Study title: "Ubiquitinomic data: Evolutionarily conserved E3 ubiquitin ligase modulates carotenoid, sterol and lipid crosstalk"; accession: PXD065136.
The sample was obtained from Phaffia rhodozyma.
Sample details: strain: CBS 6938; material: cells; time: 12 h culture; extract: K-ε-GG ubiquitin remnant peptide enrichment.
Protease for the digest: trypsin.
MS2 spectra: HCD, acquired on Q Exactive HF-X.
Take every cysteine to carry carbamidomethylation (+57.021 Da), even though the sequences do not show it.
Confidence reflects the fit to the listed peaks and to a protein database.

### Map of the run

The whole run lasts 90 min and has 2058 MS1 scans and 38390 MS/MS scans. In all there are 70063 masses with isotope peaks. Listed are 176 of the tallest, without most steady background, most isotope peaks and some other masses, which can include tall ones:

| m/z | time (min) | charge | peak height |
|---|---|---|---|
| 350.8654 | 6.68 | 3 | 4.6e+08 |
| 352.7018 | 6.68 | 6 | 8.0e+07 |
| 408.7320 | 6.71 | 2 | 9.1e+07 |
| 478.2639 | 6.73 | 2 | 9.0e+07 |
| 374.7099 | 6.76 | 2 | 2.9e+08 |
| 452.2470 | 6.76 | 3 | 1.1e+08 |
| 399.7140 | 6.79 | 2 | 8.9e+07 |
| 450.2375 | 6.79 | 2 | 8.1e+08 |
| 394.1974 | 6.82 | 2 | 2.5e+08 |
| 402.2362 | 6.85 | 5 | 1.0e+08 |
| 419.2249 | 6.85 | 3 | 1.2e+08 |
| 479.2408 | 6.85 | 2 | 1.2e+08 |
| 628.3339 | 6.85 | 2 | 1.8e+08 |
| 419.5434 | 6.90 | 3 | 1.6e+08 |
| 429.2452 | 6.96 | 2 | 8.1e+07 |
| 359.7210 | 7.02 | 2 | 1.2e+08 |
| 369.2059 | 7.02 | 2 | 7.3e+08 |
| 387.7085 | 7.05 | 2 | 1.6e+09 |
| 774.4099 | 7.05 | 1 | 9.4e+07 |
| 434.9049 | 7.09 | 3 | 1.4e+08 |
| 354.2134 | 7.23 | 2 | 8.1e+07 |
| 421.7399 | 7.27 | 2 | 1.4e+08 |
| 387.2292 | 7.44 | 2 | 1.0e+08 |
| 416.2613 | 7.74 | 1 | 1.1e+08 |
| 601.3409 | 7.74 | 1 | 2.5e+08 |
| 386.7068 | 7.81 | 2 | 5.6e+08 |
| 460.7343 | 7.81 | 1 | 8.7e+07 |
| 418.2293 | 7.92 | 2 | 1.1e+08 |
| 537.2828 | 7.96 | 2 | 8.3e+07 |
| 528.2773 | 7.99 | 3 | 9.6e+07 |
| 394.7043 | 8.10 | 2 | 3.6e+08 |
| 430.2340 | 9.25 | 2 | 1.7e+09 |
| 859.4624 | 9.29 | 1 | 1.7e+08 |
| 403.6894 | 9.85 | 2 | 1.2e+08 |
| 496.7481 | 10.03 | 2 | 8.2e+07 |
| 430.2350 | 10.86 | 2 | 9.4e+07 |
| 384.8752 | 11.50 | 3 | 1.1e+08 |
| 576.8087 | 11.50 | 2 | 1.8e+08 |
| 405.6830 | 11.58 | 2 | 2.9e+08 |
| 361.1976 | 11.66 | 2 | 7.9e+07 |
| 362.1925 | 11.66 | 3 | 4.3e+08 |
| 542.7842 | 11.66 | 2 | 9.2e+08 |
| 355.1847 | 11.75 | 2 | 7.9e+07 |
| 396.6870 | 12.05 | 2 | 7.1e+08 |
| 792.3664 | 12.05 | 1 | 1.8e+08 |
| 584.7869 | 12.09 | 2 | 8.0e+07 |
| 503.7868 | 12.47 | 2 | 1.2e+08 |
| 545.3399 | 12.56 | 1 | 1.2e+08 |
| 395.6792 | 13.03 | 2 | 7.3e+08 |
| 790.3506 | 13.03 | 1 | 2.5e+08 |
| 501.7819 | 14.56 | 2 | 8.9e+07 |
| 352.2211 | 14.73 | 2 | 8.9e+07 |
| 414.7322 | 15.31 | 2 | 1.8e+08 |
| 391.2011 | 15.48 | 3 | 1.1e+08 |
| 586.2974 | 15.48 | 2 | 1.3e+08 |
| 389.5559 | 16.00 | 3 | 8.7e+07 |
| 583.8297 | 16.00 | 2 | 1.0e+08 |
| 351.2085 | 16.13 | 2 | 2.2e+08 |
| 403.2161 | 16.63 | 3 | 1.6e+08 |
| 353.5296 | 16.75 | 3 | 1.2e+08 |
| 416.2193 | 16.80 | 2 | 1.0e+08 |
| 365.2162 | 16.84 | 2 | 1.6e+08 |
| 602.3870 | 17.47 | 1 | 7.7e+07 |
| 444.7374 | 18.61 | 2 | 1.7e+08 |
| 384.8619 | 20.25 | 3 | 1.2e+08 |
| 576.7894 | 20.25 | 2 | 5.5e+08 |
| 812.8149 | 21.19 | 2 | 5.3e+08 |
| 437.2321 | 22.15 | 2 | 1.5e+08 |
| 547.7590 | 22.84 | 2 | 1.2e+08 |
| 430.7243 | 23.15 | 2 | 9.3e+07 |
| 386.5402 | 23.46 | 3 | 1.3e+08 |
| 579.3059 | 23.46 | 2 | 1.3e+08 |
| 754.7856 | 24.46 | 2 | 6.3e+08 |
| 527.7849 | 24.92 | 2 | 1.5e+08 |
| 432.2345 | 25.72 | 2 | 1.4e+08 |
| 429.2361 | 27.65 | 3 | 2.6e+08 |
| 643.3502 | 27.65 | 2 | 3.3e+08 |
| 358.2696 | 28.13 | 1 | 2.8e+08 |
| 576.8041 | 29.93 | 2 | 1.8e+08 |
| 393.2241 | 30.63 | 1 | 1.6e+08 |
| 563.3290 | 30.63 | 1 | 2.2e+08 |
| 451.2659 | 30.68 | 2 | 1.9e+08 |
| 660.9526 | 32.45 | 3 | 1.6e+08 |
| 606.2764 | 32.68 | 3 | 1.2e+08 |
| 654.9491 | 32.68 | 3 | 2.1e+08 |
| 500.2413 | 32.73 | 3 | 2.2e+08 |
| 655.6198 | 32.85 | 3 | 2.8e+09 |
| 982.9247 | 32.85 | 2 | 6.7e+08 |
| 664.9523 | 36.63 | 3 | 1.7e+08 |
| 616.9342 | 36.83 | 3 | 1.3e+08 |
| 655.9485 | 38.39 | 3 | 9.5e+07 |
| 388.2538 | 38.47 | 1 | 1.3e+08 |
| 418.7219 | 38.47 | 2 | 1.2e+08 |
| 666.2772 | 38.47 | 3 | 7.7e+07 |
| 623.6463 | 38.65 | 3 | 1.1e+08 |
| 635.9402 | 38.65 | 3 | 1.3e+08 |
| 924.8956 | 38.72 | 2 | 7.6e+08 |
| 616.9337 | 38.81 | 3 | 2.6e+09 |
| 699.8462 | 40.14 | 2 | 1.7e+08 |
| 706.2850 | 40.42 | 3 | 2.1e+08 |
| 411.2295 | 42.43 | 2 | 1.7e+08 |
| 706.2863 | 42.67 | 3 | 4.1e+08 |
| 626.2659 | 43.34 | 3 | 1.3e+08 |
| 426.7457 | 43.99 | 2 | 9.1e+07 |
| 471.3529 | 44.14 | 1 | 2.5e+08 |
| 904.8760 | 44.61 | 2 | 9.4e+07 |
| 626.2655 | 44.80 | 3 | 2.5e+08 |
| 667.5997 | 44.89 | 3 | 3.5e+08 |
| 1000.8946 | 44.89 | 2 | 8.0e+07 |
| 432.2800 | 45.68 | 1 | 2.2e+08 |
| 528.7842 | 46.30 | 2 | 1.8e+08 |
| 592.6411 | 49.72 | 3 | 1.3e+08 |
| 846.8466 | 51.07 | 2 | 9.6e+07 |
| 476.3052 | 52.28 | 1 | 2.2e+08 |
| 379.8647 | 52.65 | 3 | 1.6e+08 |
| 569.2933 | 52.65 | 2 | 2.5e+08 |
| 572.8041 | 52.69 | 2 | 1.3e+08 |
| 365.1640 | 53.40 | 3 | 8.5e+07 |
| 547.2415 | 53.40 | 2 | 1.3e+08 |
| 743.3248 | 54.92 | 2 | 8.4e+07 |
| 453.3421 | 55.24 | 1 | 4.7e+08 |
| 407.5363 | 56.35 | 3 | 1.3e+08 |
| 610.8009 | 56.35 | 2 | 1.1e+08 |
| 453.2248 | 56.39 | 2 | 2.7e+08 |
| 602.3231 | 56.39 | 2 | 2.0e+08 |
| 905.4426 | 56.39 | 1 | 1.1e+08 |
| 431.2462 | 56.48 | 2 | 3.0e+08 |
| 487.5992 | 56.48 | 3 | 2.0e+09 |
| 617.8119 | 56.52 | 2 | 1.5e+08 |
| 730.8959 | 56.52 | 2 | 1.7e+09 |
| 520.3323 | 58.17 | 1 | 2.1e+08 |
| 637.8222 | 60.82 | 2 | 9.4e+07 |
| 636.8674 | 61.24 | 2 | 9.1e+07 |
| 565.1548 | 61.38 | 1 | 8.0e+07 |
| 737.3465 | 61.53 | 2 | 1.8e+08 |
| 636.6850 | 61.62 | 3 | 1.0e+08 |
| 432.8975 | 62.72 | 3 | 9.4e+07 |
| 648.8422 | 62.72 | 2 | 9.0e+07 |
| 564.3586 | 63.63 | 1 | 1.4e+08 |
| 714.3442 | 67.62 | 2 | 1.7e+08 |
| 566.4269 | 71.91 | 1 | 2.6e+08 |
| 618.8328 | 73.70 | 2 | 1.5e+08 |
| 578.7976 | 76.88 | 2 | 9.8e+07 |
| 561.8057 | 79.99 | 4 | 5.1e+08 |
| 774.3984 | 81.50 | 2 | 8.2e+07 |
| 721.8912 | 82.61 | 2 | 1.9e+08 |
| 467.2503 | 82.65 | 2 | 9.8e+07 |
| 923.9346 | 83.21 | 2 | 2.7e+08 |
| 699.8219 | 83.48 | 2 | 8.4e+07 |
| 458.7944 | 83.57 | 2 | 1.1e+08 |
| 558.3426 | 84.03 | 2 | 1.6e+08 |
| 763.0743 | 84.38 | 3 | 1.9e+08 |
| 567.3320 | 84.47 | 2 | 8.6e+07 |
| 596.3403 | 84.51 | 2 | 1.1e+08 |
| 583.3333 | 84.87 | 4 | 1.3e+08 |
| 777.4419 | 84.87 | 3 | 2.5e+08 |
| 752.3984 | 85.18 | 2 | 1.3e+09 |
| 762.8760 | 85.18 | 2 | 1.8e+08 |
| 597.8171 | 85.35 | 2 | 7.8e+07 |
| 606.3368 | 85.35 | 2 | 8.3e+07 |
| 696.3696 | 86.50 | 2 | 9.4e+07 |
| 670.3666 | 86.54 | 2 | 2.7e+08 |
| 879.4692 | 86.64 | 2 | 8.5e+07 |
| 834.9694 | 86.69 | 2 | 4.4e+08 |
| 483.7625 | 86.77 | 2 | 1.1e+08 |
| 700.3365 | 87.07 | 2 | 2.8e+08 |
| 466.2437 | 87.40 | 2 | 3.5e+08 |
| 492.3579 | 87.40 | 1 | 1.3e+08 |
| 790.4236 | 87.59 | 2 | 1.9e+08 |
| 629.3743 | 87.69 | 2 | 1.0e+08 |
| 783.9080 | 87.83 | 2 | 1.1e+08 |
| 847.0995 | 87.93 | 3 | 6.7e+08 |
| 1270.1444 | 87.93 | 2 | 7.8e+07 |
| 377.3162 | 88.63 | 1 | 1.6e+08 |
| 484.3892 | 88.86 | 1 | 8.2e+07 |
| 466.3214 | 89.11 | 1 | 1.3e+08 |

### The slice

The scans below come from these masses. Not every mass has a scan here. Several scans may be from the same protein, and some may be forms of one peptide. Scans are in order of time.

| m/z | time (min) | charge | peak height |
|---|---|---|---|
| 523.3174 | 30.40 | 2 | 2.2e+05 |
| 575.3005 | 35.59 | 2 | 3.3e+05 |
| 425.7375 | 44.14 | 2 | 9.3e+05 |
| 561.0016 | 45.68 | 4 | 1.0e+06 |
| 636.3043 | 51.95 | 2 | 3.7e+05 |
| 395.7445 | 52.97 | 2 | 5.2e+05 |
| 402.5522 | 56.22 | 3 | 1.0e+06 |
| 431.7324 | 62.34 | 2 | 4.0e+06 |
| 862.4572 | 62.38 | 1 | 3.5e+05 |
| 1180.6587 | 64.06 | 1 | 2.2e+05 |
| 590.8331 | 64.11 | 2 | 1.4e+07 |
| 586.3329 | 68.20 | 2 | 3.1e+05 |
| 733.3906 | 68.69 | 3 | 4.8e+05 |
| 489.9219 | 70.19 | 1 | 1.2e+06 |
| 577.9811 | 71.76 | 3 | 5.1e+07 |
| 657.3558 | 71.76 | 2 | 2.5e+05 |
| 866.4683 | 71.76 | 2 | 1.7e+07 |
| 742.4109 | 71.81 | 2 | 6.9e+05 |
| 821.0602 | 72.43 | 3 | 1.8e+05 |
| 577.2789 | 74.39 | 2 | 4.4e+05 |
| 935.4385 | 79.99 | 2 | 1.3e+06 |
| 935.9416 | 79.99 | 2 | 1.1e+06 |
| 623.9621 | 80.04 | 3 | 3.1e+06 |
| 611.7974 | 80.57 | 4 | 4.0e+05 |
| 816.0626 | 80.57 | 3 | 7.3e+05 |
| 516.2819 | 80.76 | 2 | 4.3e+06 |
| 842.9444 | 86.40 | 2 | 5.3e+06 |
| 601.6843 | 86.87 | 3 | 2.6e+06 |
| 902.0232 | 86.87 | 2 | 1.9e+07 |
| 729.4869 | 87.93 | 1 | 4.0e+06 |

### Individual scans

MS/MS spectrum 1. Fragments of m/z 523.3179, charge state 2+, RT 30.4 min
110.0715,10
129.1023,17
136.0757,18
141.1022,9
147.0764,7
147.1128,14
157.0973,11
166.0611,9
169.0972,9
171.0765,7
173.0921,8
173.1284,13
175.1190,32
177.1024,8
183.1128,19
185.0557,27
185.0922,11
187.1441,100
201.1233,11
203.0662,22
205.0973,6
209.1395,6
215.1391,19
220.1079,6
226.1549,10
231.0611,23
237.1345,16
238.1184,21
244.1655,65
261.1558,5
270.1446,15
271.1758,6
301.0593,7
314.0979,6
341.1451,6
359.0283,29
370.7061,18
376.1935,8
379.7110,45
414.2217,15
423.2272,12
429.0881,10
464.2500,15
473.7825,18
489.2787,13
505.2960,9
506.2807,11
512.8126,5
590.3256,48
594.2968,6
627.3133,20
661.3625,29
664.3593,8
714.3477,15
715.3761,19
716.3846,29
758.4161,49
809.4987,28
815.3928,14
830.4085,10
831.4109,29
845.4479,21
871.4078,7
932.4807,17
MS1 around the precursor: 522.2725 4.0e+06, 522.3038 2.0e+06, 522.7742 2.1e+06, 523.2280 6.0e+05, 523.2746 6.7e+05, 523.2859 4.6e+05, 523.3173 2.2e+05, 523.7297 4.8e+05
Proposed sequence: VHGLTHILR (confidence 90%)
What each peak is: 110.0715: imm H; 175.1190: y1; 209.1395: a2; 237.1345: b2; 271.1758: y2-NH3; 473.7825: y8++; 809.4987: y7
Likely co-fragmented peptide: LSSPATLNSR/2 at m/z 523.29, with 201.1233: b2; 376.1935: y3; 489.2787: y4; 590.3256: y5; 661.3625: y6; 758.4161: y7; 845.4479: y8; 932.4807: y9

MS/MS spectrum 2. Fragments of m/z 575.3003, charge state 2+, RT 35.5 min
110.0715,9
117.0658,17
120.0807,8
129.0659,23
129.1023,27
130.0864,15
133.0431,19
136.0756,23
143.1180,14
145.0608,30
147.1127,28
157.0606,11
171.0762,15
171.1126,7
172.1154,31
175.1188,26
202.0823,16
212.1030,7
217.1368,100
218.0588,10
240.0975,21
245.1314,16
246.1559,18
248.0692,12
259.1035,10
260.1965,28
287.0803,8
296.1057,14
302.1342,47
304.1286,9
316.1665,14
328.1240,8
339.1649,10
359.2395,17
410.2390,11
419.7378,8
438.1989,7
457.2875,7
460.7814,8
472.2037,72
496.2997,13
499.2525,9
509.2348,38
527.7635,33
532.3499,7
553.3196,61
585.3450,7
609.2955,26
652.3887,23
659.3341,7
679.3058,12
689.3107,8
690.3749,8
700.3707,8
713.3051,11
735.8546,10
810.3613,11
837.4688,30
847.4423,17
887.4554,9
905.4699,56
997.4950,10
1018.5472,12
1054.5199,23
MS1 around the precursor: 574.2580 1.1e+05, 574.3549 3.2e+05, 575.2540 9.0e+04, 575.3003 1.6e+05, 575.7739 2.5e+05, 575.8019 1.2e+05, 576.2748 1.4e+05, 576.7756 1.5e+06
Proposed sequence: MLGGTGLTNSAK (confidence 90%)
What each peak is: 129.1023: y1-H2O; 130.0864: y1-NH3; 147.1127: y1; 217.1368: a2; 245.1314: b2; 690.3749: y7; 887.4554: y10-H2O; 905.4699: y10; 1018.5472: y11

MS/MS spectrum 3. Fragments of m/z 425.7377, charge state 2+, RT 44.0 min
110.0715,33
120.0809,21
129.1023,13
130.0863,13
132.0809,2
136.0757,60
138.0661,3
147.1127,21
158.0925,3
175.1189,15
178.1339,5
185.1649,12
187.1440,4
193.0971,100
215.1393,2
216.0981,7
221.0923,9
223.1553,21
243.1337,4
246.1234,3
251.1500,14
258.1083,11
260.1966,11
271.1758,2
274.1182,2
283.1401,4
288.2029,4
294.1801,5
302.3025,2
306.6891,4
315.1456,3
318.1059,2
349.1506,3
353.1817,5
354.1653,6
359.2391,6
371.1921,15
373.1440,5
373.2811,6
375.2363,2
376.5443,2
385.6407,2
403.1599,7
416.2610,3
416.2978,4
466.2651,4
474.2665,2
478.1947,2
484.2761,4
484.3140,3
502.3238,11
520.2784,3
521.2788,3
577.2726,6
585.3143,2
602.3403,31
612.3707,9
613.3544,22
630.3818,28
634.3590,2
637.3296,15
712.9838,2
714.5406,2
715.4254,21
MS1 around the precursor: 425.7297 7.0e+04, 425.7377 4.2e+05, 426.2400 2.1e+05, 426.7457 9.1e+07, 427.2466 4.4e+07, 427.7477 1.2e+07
Proposed sequence: GYQELIK (confidence 99%)
What each peak is: 129.1023: y1-H2O; 130.0863: y1-NH3; 136.0757: imm Y; 147.1127: y1; 193.0971: a2; 215.1393: int(EL-CO); 221.0923: b2; 243.1337: int(EL); 258.1083: int(QE); 260.1966: y2; 306.6891: y5-H2O++; 349.1506: b3; 353.1817: int(QEL-H2O); 371.1921: int(QEL); 373.2811: y3; 478.1947: b4; 484.2761: int(QELI); 484.3140: y4-H2O; 502.3238: y4; 612.3707: y5-H2O; 613.3544: y5-NH3; 630.3818: y5

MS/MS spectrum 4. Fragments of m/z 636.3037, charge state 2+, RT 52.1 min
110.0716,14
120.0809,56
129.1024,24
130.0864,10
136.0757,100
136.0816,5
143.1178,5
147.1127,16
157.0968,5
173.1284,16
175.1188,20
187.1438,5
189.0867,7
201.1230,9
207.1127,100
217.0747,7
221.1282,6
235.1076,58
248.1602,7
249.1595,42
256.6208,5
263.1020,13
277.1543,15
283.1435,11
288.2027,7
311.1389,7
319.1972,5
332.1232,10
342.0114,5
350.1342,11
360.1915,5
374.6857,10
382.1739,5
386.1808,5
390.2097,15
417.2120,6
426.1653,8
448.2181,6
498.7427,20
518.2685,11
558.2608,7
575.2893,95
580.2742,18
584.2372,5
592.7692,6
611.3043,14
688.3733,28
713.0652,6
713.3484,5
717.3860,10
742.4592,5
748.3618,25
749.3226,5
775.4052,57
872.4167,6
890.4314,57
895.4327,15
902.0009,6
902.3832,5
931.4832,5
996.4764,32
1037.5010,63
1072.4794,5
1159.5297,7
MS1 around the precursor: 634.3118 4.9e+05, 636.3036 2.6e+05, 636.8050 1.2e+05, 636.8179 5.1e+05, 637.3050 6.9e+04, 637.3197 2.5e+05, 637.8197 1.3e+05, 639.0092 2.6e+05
Proposed sequence: AYFDSIGQSQR (confidence 99%)
What each peak is: 120.0809: imm F; 136.0757: imm Y; 173.1284: int(SI-CO); 175.1188: y1; 201.1230: int(SI); 207.1127: a2; 235.1076: b2; 263.1020: int(FD); 283.1435: int(YF-CO); 311.1389: int(YF); 332.1232: int(FDS-H2O); 350.1342: int(FDS); 382.1739: b3; 390.2097: y3; 426.1653: int(YFD); 518.2685: y4; 558.2608: y5-NH3; 575.2893: y5; 584.2372: b5; 688.3733: y6; 775.4052: y7; 872.4167: y8-H2O; 890.4314: y8; 1037.5010: y9
Likely co-fragmented peptide: LYTFHYEATK/2 at m/z 636.82, with 147.1127: y1; 248.1602: y2; 277.1543: b2; 319.1972: y3; 611.3043: y5; 748.3618: y6; 895.4327: y7; 996.4764: y8

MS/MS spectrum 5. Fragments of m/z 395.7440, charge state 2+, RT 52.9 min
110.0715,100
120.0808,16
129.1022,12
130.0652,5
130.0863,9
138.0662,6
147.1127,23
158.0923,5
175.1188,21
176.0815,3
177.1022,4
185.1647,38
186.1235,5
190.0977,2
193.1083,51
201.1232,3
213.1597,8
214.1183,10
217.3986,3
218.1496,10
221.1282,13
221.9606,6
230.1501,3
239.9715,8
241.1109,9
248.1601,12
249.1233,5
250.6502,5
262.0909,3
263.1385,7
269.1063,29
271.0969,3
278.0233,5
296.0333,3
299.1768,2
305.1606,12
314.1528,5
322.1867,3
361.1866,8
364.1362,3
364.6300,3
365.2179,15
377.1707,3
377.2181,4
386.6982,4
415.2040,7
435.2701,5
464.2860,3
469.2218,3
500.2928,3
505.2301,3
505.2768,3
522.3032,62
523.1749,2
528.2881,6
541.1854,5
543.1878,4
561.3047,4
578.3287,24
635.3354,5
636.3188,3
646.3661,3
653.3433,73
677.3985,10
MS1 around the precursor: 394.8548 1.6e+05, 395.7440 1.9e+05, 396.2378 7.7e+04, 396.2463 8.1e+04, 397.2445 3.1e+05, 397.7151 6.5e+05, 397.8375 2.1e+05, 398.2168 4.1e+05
Proposed sequence: LVNVFAK (confidence 99%)
What each peak is: 120.0808: imm F; 129.1022: y1-H2O; 130.0863: y1-NH3; 147.1127: y1; 185.1647: a2; 201.1232: y2-NH3; 213.1597: b2; 218.1496: y2; 361.1866: int(NVF); 365.2179: y3; 464.2860: y4; 561.3047: y5-NH3; 578.3287: y5; 677.3985: y6

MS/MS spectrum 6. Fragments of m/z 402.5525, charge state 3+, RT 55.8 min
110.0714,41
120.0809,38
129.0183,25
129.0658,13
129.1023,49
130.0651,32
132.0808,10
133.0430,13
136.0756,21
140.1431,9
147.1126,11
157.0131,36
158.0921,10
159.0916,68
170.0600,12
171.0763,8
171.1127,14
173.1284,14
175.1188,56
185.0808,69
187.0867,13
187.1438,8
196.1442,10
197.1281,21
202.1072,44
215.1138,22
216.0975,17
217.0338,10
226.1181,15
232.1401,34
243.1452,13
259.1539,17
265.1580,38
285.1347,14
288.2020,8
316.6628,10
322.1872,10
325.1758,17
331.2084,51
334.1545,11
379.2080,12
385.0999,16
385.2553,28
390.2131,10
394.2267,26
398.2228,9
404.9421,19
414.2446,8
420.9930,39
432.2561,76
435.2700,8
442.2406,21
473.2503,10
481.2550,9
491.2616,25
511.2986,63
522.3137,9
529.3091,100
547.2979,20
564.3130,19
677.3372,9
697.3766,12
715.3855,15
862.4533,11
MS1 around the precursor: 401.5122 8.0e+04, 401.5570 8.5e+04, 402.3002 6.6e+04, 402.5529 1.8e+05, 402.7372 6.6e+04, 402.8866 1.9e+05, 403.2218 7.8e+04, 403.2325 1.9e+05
Proposed sequence: TNKFWPTVGR (confidence 99%)
What each peak is: 120.0809: imm F; 158.0921: y1-NH3; 159.0916: imm W; 175.1188: y1; 215.1138: y2-NH3; 216.0975: b2; 232.1401: y2; 243.1452: int(NK); 265.1580: y5++; 331.2084: y3; 334.1545: int(FW); 390.2131: int(NKF); 414.2446: y4-H2O; 432.2561: y4; 473.2503: b4-H2O; 491.2616: b4; 511.2986: y5-H2O; 529.3091: y5; 677.3372: b5; 697.3766: y6-H2O; 715.3855: y6; 862.4533: y7

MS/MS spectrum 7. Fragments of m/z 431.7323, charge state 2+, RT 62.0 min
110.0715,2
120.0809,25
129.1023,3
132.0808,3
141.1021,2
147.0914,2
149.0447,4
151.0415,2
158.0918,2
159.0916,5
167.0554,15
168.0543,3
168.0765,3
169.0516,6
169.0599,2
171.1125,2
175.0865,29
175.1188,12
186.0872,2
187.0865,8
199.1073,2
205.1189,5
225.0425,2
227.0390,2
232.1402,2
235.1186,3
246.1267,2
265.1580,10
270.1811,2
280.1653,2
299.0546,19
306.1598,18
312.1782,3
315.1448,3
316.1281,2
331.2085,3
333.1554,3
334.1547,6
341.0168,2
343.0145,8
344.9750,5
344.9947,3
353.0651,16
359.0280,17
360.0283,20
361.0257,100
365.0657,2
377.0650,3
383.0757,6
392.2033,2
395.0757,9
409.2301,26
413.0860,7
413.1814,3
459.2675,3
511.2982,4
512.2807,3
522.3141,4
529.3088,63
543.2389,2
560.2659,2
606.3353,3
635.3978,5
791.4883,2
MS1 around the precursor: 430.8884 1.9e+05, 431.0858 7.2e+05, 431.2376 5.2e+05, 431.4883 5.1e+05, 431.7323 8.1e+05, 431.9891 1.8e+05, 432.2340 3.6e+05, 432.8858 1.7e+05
Against scan 6, the neutral mass is about 343.19 Da lighter. The peaks in common include scan 6's y1, y2, y3, y5 and y5++. Moved by the same mass: scan 6's b5 to 334.1547 (b2 here).
Proposed sequence: FWPTVGR (confidence 90%)
What each peak is: 120.0809: imm F; 158.0918: y1-NH3; 159.0916: imm W; 175.1188: y1; 232.1402: y2; 265.1580: y5++; 306.1598: a2; 331.2085: y3; 334.1547: b2; 511.2982: y5-H2O; 512.2807: y5-NH3; 529.3088: y5

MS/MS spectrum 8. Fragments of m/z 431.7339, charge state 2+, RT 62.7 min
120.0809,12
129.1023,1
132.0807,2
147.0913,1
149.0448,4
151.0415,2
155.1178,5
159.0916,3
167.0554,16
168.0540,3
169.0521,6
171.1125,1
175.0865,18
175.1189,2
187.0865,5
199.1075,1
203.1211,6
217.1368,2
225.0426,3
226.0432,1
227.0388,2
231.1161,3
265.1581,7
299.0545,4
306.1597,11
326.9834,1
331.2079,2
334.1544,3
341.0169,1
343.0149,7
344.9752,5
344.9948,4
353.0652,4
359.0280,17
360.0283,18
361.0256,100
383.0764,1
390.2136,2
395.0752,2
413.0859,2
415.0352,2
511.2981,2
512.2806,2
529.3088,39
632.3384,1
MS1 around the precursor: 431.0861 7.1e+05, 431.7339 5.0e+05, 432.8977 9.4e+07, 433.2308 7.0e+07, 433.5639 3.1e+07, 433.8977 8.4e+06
The same precursor as scan 7. Recurring here: that scan's b2, y1, y3, y5 and y5++.
Proposed sequence: FWPTVGR (confidence 70%)
What each peak is: 120.0809: imm F; 159.0916: imm W; 175.1189: y1; 265.1581: y5++; 306.1597: a2; 331.2079: y3; 334.1544: b2; 511.2981: y5-H2O; 512.2806: y5-NH3; 529.3088: y5

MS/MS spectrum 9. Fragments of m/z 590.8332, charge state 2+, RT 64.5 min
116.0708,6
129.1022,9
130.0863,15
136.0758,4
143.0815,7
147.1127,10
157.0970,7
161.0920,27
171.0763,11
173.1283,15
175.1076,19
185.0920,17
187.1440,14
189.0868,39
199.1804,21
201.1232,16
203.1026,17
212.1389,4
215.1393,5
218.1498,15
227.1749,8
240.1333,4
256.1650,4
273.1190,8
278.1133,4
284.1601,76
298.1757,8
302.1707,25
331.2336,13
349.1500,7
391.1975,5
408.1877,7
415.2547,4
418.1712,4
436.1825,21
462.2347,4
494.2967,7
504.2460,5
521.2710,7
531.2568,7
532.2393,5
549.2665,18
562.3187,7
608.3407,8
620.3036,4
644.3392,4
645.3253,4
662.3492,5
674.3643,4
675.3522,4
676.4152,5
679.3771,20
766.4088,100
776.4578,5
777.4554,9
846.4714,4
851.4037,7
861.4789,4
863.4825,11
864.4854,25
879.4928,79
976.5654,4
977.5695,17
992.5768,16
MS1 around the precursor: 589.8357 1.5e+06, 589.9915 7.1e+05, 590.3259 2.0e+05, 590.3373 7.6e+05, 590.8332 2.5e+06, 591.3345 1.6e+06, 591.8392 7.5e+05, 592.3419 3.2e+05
Proposed sequence: TSILSANYIAK (confidence 99%)
What each peak is: 129.1022: y1-H2O; 130.0863: y1-NH3; 136.0758: imm Y; 147.1127: y1; 161.0920: a2; 171.0763: b2-H2O; 189.0868: b2; 199.1804: int(IL-CO); 201.1232: y2-NH3; 218.1498: y2; 227.1749: int(IL); 273.1190: int(SAN); 278.1133: int(NY); 284.1601: b3-H2O; 302.1707: b3; 331.2336: y3; 349.1500: int(ANY); 391.1975: int(NYI); 415.2547: b4; 436.1825: int(SANY); 462.2347: int(ANYI); 494.2967: y4; 608.3407: y5; 662.3492: y6-NH3; 679.3771: y6; 766.4088: y7; 861.4789: y8-H2O; 879.4928: y8; 992.5768: y9

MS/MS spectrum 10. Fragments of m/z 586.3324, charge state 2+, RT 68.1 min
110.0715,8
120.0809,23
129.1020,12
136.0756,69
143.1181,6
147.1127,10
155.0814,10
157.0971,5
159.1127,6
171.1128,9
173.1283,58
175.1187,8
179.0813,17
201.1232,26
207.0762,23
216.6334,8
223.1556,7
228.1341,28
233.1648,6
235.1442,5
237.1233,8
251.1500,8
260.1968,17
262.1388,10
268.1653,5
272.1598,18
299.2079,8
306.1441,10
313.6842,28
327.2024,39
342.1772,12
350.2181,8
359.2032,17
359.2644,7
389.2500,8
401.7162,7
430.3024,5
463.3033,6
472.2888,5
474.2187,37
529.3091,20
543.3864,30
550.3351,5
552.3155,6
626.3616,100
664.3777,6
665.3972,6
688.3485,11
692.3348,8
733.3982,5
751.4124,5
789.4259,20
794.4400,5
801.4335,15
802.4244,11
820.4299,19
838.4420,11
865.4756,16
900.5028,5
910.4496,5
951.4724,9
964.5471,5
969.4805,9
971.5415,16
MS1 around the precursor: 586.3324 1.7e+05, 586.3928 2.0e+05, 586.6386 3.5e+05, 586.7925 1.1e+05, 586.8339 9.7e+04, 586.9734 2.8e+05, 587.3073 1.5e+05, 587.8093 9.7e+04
Proposed sequence: TVAVLTLPDDK (confidence 99%)
What each peak is: 129.1020: y1-H2O; 147.1127: y1; 173.1283: a2; 201.1232: b2; 262.1388: y2; 272.1598: b3; 474.2187: y4; 688.3485: y6; 801.4335: y7; 900.5028: y8; 971.5415: y9

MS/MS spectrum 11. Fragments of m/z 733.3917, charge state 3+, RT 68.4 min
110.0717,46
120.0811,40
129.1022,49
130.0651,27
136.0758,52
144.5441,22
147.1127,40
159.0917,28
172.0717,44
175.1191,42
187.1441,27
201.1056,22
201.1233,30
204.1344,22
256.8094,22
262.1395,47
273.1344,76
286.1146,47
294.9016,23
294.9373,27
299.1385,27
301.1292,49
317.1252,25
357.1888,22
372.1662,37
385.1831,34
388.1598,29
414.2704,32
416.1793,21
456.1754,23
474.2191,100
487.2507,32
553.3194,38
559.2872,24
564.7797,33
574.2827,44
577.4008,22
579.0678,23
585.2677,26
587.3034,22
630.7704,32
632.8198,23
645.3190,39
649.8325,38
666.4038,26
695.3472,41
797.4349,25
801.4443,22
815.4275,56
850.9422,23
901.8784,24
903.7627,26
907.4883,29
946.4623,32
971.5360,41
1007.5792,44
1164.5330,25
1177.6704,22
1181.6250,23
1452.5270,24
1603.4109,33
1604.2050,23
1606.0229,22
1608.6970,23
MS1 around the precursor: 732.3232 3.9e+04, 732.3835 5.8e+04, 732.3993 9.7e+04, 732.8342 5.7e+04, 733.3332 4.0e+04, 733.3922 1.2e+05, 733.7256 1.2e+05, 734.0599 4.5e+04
Relative to scan 10, this peptide measures about 1026.50 Da heavier. Shared peaks include that scan's y1, y2, y4 and y9.
Proposed sequence: GNNVISHAPHTVAVLTLPDDK (confidence 99%)
What each peak is: 110.0717: imm H; 129.1022: y1-H2O; 147.1127: y1; 172.0717: b2; 262.1395: y2; 286.1146: b3; 357.1888: a4; 385.1831: b4; 474.2191: y4; 564.7797: b11++; 587.3034: y5; 649.8325: b13++; 797.4349: b16-H2O++; 907.4883: y17++; 971.5360: y9

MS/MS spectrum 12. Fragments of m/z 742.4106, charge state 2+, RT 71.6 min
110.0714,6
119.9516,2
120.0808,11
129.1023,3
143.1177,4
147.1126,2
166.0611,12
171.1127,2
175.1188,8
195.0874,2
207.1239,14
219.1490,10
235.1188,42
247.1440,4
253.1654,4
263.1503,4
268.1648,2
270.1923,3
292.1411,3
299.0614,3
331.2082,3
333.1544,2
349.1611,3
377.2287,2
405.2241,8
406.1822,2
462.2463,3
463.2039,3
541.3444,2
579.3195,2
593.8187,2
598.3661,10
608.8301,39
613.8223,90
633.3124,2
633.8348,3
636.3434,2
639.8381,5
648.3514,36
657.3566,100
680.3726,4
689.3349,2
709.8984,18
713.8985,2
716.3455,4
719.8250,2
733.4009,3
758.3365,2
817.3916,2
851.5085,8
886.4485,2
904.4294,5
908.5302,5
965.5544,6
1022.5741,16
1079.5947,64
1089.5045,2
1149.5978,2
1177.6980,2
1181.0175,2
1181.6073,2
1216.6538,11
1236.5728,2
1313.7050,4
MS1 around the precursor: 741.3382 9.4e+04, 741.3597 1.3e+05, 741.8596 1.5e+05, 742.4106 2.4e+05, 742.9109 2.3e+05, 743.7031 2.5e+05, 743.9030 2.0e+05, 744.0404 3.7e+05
Proposed sequence: GIPHGGGGPGVGPIGVR (confidence 99%)
What each peak is: 110.0714: imm H; 143.1177: a2; 171.1127: b2; 175.1188: y1; 195.0874: int(HG); 207.1239: int(PH-CO); 235.1188: int(PH); 268.1648: b3; 292.1411: int(PHG); 331.2082: y3; 349.1611: int(PHGG); 377.2287: a4; 405.2241: b4; 406.1822: int(PHGGG); 462.2463: b5; 463.2039: int(PHGGGG); 541.3444: y5; 598.3661: y6; 608.8301: y14++; 633.3124: b8; 657.3566: y15++; 713.8985: y16++; 733.4009: precursor-H2O++; 851.5085: y9; 886.4485: b11; 908.5302: y10; 965.5544: y11; 1022.5741: y12; 1079.5947: y13; 1216.6538: y14; 1313.7050: y15

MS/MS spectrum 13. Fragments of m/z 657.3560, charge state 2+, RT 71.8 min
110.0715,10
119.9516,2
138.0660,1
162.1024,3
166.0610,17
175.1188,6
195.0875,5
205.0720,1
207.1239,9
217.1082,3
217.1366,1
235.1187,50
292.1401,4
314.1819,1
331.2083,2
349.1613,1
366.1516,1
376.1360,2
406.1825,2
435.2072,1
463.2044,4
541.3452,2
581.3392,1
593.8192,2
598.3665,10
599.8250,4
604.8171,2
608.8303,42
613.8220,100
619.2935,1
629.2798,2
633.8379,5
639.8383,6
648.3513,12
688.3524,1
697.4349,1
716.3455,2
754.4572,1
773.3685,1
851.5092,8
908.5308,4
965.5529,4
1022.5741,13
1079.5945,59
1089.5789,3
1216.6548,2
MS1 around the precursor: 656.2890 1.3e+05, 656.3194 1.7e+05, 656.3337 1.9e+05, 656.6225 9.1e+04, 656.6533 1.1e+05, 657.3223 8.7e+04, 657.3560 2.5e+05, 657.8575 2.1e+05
Against scan 12, this peptide measures about 170.11 Da lighter. Shared peaks include that scan's y6, y9, y10, y11, y12, y13, y14 and y14++. Shifted by that mass: that scan's b4 to 235.1187 (b2 here), b5 to 292.1401 (b3 here), b8 to 463.2044 (b6 here), b11 to 716.3455 (b9 here).
Proposed sequence: PHGGGGPGVGPIGVR (confidence 99%)
What each peak is: 110.0715: imm H; 175.1188: y1; 195.0875: int(HG); 207.1239: a2; 217.1082: b2-H2O; 235.1187: b2; 292.1401: b3; 314.1819: y3-NH3; 331.2083: y3; 349.1613: b4; 406.1825: b5; 435.2072: a6; 463.2044: b6; 541.3452: y5; 581.3392: y6-NH3; 598.3665: y6; 608.8303: y14++; 648.3513: precursor-H2O++; 688.3524: a9; 697.4349: y7; 716.3455: b9; 754.4572: y8; 773.3685: b10; 851.5092: y9; 908.5308: y10; 965.5529: y11; 1022.5741: y12; 1079.5945: y13; 1216.6548: y14

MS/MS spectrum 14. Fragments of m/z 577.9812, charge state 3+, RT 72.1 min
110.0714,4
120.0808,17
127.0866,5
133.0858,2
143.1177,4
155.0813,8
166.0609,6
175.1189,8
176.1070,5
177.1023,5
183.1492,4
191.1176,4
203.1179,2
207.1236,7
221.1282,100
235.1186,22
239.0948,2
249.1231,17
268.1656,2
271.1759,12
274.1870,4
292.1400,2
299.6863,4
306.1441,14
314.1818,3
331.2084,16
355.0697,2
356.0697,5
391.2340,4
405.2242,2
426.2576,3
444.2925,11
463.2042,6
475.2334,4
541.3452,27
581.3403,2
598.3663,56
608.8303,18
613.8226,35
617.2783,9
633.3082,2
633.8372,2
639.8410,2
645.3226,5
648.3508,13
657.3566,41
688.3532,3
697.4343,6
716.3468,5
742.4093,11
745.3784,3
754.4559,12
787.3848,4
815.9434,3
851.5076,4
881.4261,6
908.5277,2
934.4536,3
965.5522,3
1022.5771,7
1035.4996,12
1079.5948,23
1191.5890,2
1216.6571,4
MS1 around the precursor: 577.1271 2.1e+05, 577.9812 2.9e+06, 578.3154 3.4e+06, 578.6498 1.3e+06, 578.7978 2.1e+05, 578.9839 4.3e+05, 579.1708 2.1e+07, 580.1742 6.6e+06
Relative to scan 12, the neutral mass is about 248.12 Da heavier. Shared peaks include that scan's y9, y10, y11, y12, y13, y14, y14++ and y15++. Moved by the same mass: scan 12's b8 to 881.4261 (b10 here).
Proposed sequence: TFGIPHGGGGPGVGPIGVR (confidence 99%)
What each peak is: 110.0714: imm H; 120.0808: imm F; 127.0866: int(GP-CO); 155.0813: int(GP); 175.1189: y1; 207.1236: int(PH-CO); 221.1282: a2; 235.1186: int(PH); 249.1231: b2; 268.1656: int(GIP); 271.1759: y5++; 274.1870: y2; 292.1400: int(PHG); 299.6863: y6++; 306.1441: b3; 314.1818: y3-NH3; 331.2084: y3; 405.2242: int(GIPH); 426.2576: y9++; 444.2925: y4; 463.2042: int(PHGGGG); 541.3452: y5; 581.3403: y6-NH3; 598.3663: y6; 608.8303: y14++; 657.3566: y15++; 697.4343: y7; 742.4093: y17++; 754.4559: y8; 815.9434: y18++; 851.5076: y9; 881.4261: b10; 908.5277: y10; 965.5522: y11; 1022.5771: y12; 1035.4996: b12; 1079.5948: y13; 1191.5890: b14; 1216.6571: y14

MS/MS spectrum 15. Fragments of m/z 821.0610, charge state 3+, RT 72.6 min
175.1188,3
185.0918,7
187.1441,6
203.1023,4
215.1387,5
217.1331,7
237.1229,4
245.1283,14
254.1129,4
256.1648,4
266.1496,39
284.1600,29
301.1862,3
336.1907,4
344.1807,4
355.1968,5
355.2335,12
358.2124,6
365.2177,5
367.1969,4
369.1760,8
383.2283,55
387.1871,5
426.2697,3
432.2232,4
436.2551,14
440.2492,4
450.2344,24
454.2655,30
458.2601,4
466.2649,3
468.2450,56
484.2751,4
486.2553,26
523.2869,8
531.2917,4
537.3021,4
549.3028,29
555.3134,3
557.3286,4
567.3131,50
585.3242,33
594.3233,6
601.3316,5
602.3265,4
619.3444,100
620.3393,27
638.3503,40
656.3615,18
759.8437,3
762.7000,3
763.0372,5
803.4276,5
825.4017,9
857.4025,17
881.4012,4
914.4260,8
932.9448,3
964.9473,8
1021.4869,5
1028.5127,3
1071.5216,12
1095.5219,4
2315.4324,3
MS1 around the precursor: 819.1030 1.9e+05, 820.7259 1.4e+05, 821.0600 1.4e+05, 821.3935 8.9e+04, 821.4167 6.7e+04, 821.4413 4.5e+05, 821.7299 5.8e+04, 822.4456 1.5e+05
Proposed sequence: SSPFLTNPVFNTHHSETEM[Oxidation]LR selected as M+1 (confidence 90%)
What each peak is: 175.1188: y1; 254.1129: b3-H2O; 601.3316: y5-CH4SO; 762.7000: y19+++; 763.0372: y19+++ iso1; 825.4017: y14-CH4SO++; 857.4025: y14++; 881.4012: y7; 914.4260: y15++; 932.9448: y16-CH4SO++; 964.9473: y16++; 1021.4869: y17++

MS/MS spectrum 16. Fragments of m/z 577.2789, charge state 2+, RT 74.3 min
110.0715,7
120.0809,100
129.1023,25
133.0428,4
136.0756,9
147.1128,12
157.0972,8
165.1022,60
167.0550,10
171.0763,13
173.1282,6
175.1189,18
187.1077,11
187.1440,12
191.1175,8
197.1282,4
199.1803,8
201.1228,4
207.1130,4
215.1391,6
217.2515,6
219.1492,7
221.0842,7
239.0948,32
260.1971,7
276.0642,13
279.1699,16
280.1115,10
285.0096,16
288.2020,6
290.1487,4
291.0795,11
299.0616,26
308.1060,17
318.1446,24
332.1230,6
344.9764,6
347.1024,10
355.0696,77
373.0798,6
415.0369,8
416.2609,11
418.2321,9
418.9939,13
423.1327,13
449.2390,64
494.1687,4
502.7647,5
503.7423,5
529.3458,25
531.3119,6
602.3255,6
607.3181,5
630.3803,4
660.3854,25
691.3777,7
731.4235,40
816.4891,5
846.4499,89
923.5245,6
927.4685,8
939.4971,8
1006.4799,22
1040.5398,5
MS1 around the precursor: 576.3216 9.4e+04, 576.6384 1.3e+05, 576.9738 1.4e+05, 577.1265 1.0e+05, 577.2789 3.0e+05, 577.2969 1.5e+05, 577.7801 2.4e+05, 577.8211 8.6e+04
Proposed sequence: FCDAMLQIR (confidence 99%)
What each peak is: 120.0809: imm F; 133.0428: imm C(cam); 175.1189: y1; 280.1115: a2; 288.2020: y2; 308.1060: b2; 347.1024: int(CDA); 416.2609: y3; 423.1327: b3; 494.1687: b4; 503.7423: y8++; 529.3458: y4; 660.3854: y5; 731.4235: y6; 846.4499: y7; 1006.4799: y8

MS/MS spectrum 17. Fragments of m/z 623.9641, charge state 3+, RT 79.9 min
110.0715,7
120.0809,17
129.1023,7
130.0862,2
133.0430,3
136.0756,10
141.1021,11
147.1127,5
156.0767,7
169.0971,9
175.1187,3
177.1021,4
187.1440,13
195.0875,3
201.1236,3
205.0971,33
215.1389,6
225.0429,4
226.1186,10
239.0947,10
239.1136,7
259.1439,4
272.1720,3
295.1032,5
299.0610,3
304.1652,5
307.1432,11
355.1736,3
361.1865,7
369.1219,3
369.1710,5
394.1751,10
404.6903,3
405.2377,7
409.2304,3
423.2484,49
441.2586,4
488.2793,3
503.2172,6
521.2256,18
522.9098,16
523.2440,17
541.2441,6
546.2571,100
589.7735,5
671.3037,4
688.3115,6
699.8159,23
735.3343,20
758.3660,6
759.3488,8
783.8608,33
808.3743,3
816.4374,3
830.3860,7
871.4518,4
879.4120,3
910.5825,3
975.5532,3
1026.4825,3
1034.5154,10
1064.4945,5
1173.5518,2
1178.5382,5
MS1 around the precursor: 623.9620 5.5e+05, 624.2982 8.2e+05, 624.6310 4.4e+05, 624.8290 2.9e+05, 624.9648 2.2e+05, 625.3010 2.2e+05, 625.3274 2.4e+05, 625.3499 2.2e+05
Proposed sequence: FGVPAGYGGPHAAFFSCK (confidence 99%)
What each peak is: 110.0715: imm H; 120.0809: imm F; 129.1023: y1-H2O; 130.0862: y1-NH3; 133.0430: imm C(cam); 136.0756: imm Y; 147.1127: y1; 177.1021: a2; 205.0971: b2; 226.1186: int(PAG); 304.1652: b3; 307.1432: y2; 394.1751: y3; 522.9098: y15+++; 523.2440: y15+++ iso1; 541.2441: y4; 589.7735: y11++; 671.3037: y12++; 688.3115: y5; 699.8159: y13++; 735.3343: y14++; 759.3488: y6; 783.8608: y15++; 830.3860: y7; 1064.4945: y9; 1178.5382: y11

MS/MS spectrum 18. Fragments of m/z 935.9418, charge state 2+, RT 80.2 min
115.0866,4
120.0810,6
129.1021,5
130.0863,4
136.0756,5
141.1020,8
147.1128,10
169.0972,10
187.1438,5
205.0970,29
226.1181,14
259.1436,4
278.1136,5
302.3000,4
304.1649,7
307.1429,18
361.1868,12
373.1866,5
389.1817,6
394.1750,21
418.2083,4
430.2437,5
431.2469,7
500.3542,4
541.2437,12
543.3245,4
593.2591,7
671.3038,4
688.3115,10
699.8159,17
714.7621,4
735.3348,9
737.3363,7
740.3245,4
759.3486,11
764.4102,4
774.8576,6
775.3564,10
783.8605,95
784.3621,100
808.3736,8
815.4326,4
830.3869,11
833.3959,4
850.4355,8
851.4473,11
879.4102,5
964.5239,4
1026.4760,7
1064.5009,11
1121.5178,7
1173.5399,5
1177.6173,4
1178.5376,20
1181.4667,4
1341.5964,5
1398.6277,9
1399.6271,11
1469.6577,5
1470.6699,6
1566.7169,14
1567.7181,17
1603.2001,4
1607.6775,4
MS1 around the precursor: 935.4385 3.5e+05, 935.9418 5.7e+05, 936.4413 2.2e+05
Proposed sequence: FGVPAGYGGPHAAFFSCK selected as M+1 (confidence 99%)
What each peak is: 120.0810: imm F; 129.1021: y1-H2O; 130.0863: y1-NH3; 136.0756: imm Y; 141.1020: int(PA-CO); 147.1128: y1; 169.0972: int(PA); 205.0970: b2; 226.1181: int(PAG); 278.1136: int(GYG); 304.1649: b3; 307.1429: y2; 389.1817: int(PAGY); 394.1750: y3; 541.2437: y4; 671.3038: y12++; 688.3115: y5; 699.8159: y13++; 735.3348: y14++; 759.3486: y6; 774.8576: y15-H2O++; 775.3564: y15-H2O++ iso1; 783.8605: y15++; 784.3621: y15++ iso1; 830.3869: y7; 833.3959: y16++; 1064.5009: y9; 1121.5178: y10; 1178.5376: y11; 1341.5964: y12; 1398.6277: y13; 1399.6271: y13 iso1; 1469.6577: y14; 1470.6699: y14 iso1; 1566.7169: y15; 1567.7181: y15 iso1

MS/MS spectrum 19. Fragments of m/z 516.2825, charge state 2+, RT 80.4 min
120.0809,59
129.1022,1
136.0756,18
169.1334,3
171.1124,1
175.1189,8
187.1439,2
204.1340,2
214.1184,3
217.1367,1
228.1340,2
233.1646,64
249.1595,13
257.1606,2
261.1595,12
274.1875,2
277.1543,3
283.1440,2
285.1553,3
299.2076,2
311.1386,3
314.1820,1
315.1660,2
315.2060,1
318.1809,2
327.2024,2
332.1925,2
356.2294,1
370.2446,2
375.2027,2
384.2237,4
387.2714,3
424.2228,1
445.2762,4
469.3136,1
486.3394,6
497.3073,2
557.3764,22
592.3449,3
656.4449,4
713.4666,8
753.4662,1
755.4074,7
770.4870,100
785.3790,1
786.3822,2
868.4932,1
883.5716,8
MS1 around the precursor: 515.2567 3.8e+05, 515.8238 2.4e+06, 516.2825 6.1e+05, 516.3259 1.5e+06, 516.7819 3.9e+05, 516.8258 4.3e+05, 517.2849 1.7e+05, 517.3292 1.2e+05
Proposed sequence: YLYFLQGK (confidence 99%)
What each peak is: 120.0809: imm F; 129.1022: y1-H2O; 136.0756: imm Y; 204.1340: y2; 249.1595: a2; 277.1543: b2; 314.1820: y3-H2O; 315.1660: y3-NH3; 332.1925: y3; 424.2228: int(LYF); 445.2762: y4; 592.3449: y5; 755.4074: y6; 868.4932: y7
Likely co-fragmented peptide: FLGGVAVIVR/2 at m/z 515.82, with 175.1189: y1; 261.1595: b2; 274.1875: y2; 318.1809: b3; 375.2027: b4; 387.2714: y3; 486.3394: y4; 557.3764: y5; 656.4449: y6; 713.4666: y7; 770.4870: y8; 883.5716: y9

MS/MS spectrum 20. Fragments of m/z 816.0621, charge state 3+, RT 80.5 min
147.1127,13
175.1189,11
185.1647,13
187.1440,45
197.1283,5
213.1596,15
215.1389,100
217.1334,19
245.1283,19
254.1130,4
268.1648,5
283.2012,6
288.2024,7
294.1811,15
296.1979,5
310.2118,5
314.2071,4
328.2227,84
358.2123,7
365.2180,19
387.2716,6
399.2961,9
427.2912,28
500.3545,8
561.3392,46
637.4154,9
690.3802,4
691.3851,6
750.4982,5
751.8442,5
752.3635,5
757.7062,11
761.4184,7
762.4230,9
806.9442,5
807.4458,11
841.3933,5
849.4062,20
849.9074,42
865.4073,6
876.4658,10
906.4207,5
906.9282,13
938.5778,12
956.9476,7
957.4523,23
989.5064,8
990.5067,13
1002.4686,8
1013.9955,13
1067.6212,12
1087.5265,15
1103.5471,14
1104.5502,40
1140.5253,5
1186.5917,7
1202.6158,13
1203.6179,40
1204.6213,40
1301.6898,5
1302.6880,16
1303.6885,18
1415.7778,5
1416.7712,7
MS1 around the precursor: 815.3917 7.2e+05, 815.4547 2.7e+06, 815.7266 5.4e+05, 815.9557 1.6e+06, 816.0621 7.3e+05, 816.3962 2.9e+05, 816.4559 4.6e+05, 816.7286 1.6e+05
Proposed sequence: SSPFLTNPVFN[Deamidated]THHSETEMLR selected as M+1 (confidence 50%); SSPFLTNPVFNTHHSETEMLR selected as M+2 (confidence 30%); SSPFLTN[Deamidated]PVFNTHHSETEMLR selected as M+1 (confidence 10%)
What each peak is, assuming the first: 175.1189: y1; 254.1130: b3-H2O; 288.2024: y2; 751.8442: y12++; 757.7062: y19+++; 841.3933: y14-NH3++; 849.9074: y14++; 865.4073: y7; 906.9282: y15++; 957.4523: y16++; 1002.4686: y8; 1013.9955: y17++; 1087.5265: y18++

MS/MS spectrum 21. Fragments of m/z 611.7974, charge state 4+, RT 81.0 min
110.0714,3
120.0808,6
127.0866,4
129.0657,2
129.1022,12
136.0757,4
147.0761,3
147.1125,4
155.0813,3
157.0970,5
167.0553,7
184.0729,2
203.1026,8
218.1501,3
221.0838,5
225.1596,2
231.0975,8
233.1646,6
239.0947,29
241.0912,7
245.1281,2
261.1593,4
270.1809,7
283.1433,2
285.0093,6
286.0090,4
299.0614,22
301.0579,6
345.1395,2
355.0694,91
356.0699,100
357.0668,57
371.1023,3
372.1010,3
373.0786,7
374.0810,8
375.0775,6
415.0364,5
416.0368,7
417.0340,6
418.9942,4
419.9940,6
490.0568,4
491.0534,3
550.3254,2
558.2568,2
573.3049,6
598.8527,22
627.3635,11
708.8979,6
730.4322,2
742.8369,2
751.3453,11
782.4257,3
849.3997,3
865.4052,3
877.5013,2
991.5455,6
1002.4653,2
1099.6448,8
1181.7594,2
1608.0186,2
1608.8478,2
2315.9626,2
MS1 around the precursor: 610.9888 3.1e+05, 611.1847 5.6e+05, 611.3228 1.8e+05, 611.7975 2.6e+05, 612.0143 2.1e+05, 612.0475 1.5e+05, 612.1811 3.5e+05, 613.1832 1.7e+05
Proposed sequence: SSPFLTNPVFNTHHSETEMLR (confidence 60%)
What each peak is: 110.0714: imm H; 120.0808: imm F; 147.0761: a2; 742.8369: y12-NH3++; 751.3453: y12++; 849.3997: y14++; 865.4052: y7; 1002.4653: y8

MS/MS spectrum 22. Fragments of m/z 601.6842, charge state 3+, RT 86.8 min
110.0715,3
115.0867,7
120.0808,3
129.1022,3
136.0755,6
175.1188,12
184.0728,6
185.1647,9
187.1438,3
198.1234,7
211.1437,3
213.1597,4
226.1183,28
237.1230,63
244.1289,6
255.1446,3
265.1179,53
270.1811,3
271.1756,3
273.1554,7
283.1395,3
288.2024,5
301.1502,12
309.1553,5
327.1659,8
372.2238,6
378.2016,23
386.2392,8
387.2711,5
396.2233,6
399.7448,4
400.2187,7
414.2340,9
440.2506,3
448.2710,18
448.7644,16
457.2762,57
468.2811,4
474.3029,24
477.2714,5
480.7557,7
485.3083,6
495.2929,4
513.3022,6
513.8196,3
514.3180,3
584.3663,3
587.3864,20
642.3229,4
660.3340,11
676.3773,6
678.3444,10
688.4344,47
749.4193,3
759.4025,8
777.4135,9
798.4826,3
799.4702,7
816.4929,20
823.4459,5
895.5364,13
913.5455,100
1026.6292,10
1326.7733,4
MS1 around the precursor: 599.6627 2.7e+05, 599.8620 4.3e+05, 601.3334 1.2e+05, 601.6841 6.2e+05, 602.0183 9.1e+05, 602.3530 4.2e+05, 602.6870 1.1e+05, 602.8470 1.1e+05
Proposed sequence: TYIVGSGVLPQTLSVIR (confidence 99%)
What each peak is: 136.0755: imm Y; 175.1188: y1; 185.1647: int(IV-CO); 198.1234: int(PQ-CO); 211.1437: int(LP); 213.1597: int(IV); 226.1183: int(PQ); 237.1230: a2; 244.1289: int(VGS); 265.1179: b2; 270.1811: int(IVG); 271.1756: y2-NH3; 288.2024: y2; 301.1502: int(VGSG); 309.1553: int(PQT-H2O); 327.1659: int(PQT); 378.2016: b3; 387.2711: y3; 399.7448: y7-H2O++; 440.2506: int(LPQT); 448.2710: y8-H2O++; 448.7644: y8-NH3++; 457.2762: y8++; 474.3029: y4; 477.2714: b4; 513.8196: y9++; 514.3180: y9++ iso1; 587.3864: y5; 660.3340: b7-H2O; 678.3444: b7; 688.4344: y6; 749.4193: a8; 759.4025: b8-H2O; 777.4135: b8; 798.4826: y7-H2O; 799.4702: y7-NH3; 816.4929: y7; 895.5364: y8-H2O; 913.5455: y8; 1026.6292: y9; 1326.7733: y13

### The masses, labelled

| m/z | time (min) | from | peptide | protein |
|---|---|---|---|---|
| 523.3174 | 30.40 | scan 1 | VHGLTHILR | Glycine cleavage system P protein (A0A0F7SPZ1) |
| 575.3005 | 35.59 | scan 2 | MLGGTGLTNSAK | Glycine cleavage system P protein (A0A0F7SPZ1) |
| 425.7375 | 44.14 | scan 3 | GYQELIK | Glycine cleavage system P protein (A0A0F7SPZ1) |
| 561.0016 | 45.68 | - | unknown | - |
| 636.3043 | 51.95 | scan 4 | AYFDSIGQSQR | Glycine cleavage system P protein (A0A0F7SPZ1) |
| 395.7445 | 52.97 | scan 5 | LVNVFAK | Glycine cleavage system P protein (A0A0F7SPZ1) |
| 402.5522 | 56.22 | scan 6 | TNKFWPTVGR | Glycine cleavage system P protein (A0A0F7SPZ1) |
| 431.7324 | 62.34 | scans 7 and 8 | FWPTVGR | Glycine cleavage system P protein (A0A0F7SPZ1) |
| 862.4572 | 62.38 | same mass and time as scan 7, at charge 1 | FWPTVGR | Glycine cleavage system P protein (A0A0F7SPZ1) |
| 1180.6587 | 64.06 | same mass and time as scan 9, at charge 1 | TSILSANYIAK | Glycine cleavage system P protein (A0A0F7SPZ1) |
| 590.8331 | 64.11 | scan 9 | TSILSANYIAK | Glycine cleavage system P protein (A0A0F7SPZ1) |
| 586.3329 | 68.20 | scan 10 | TVAVLTLPDDK | Glycine cleavage system P protein (A0A0F7SPZ1) |
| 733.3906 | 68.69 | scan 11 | GNNVISHAPHTVAVLTLPDDK | Glycine cleavage system P protein (A0A0F7SPZ1) |
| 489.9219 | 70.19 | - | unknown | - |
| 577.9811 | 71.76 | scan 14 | TFGIPHGGGGPGVGPIGVR | Glycine cleavage system P protein (A0A0F7SPZ1) |
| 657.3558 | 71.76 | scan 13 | PHGGGGPGVGPIGVR | Glycine cleavage system P protein (A0A0F7SPZ1) |
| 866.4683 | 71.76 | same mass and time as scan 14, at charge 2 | TFGIPHGGGGPGVGPIGVR | Glycine cleavage system P protein (A0A0F7SPZ1) |
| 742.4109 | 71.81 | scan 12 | GIPHGGGGPGVGPIGVR | Glycine cleavage system P protein (A0A0F7SPZ1) |
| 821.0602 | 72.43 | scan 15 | SSPFLTNPVFNTHHSETEM[Oxidation]LR selected as M+1 | Glycine cleavage system P protein (A0A0F7SPZ1) |
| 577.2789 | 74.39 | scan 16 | FCDAMLQIR | Glycine cleavage system P protein (A0A0F7SPZ1) |
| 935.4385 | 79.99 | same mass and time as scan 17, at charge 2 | FGVPAGYGGPHAAFFSCK | Glycine cleavage system P protein (A0A0F7SPZ1) |
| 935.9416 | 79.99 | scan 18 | FGVPAGYGGPHAAFFSCK selected as M+1 | Glycine cleavage system P protein (A0A0F7SPZ1) |
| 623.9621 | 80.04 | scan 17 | FGVPAGYGGPHAAFFSCK | Glycine cleavage system P protein (A0A0F7SPZ1) |
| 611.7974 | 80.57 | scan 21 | SSPFLTNPVFNTHHSETEMLR (uncertain) | Glycine cleavage system P protein (A0A0F7SPZ1), if the peptide is right |
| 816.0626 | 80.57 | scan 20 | SSPFLTNPVFN[Deamidated]THHSETEMLR selected as M+1 (uncertain) | Glycine cleavage system P protein (A0A0F7SPZ1) |
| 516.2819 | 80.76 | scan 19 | YLYFLQGK | Glycine cleavage system P protein (A0A0F7SPZ1) |
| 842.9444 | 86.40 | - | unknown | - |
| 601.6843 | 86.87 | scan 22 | TYIVGSGVLPQTLSVIR | Glycine cleavage system P protein (A0A0F7SPZ1) |
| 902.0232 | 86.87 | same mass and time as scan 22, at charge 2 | TYIVGSGVLPQTLSVIR | Glycine cleavage system P protein (A0A0F7SPZ1) |
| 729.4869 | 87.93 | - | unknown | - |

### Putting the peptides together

- Scans 1, 2, 3, 4, 5, 6, 7, 9, 10, 11, 12, 13, 14, 15, 16, 17, 18, 19, 20 and 22: 18 peptides of Glycine cleavage system P protein (A0A0F7SPZ1, Phaffia rhodozyma). These scans cover residues 231-247, 336-353, 427-435, 505-511, 548-576, 622-628, 663-673, 787-805, 849-871, 948-956, 970-990 and 1009-1018 of its 1044 residues. Scans 8 and 21 may belong here too.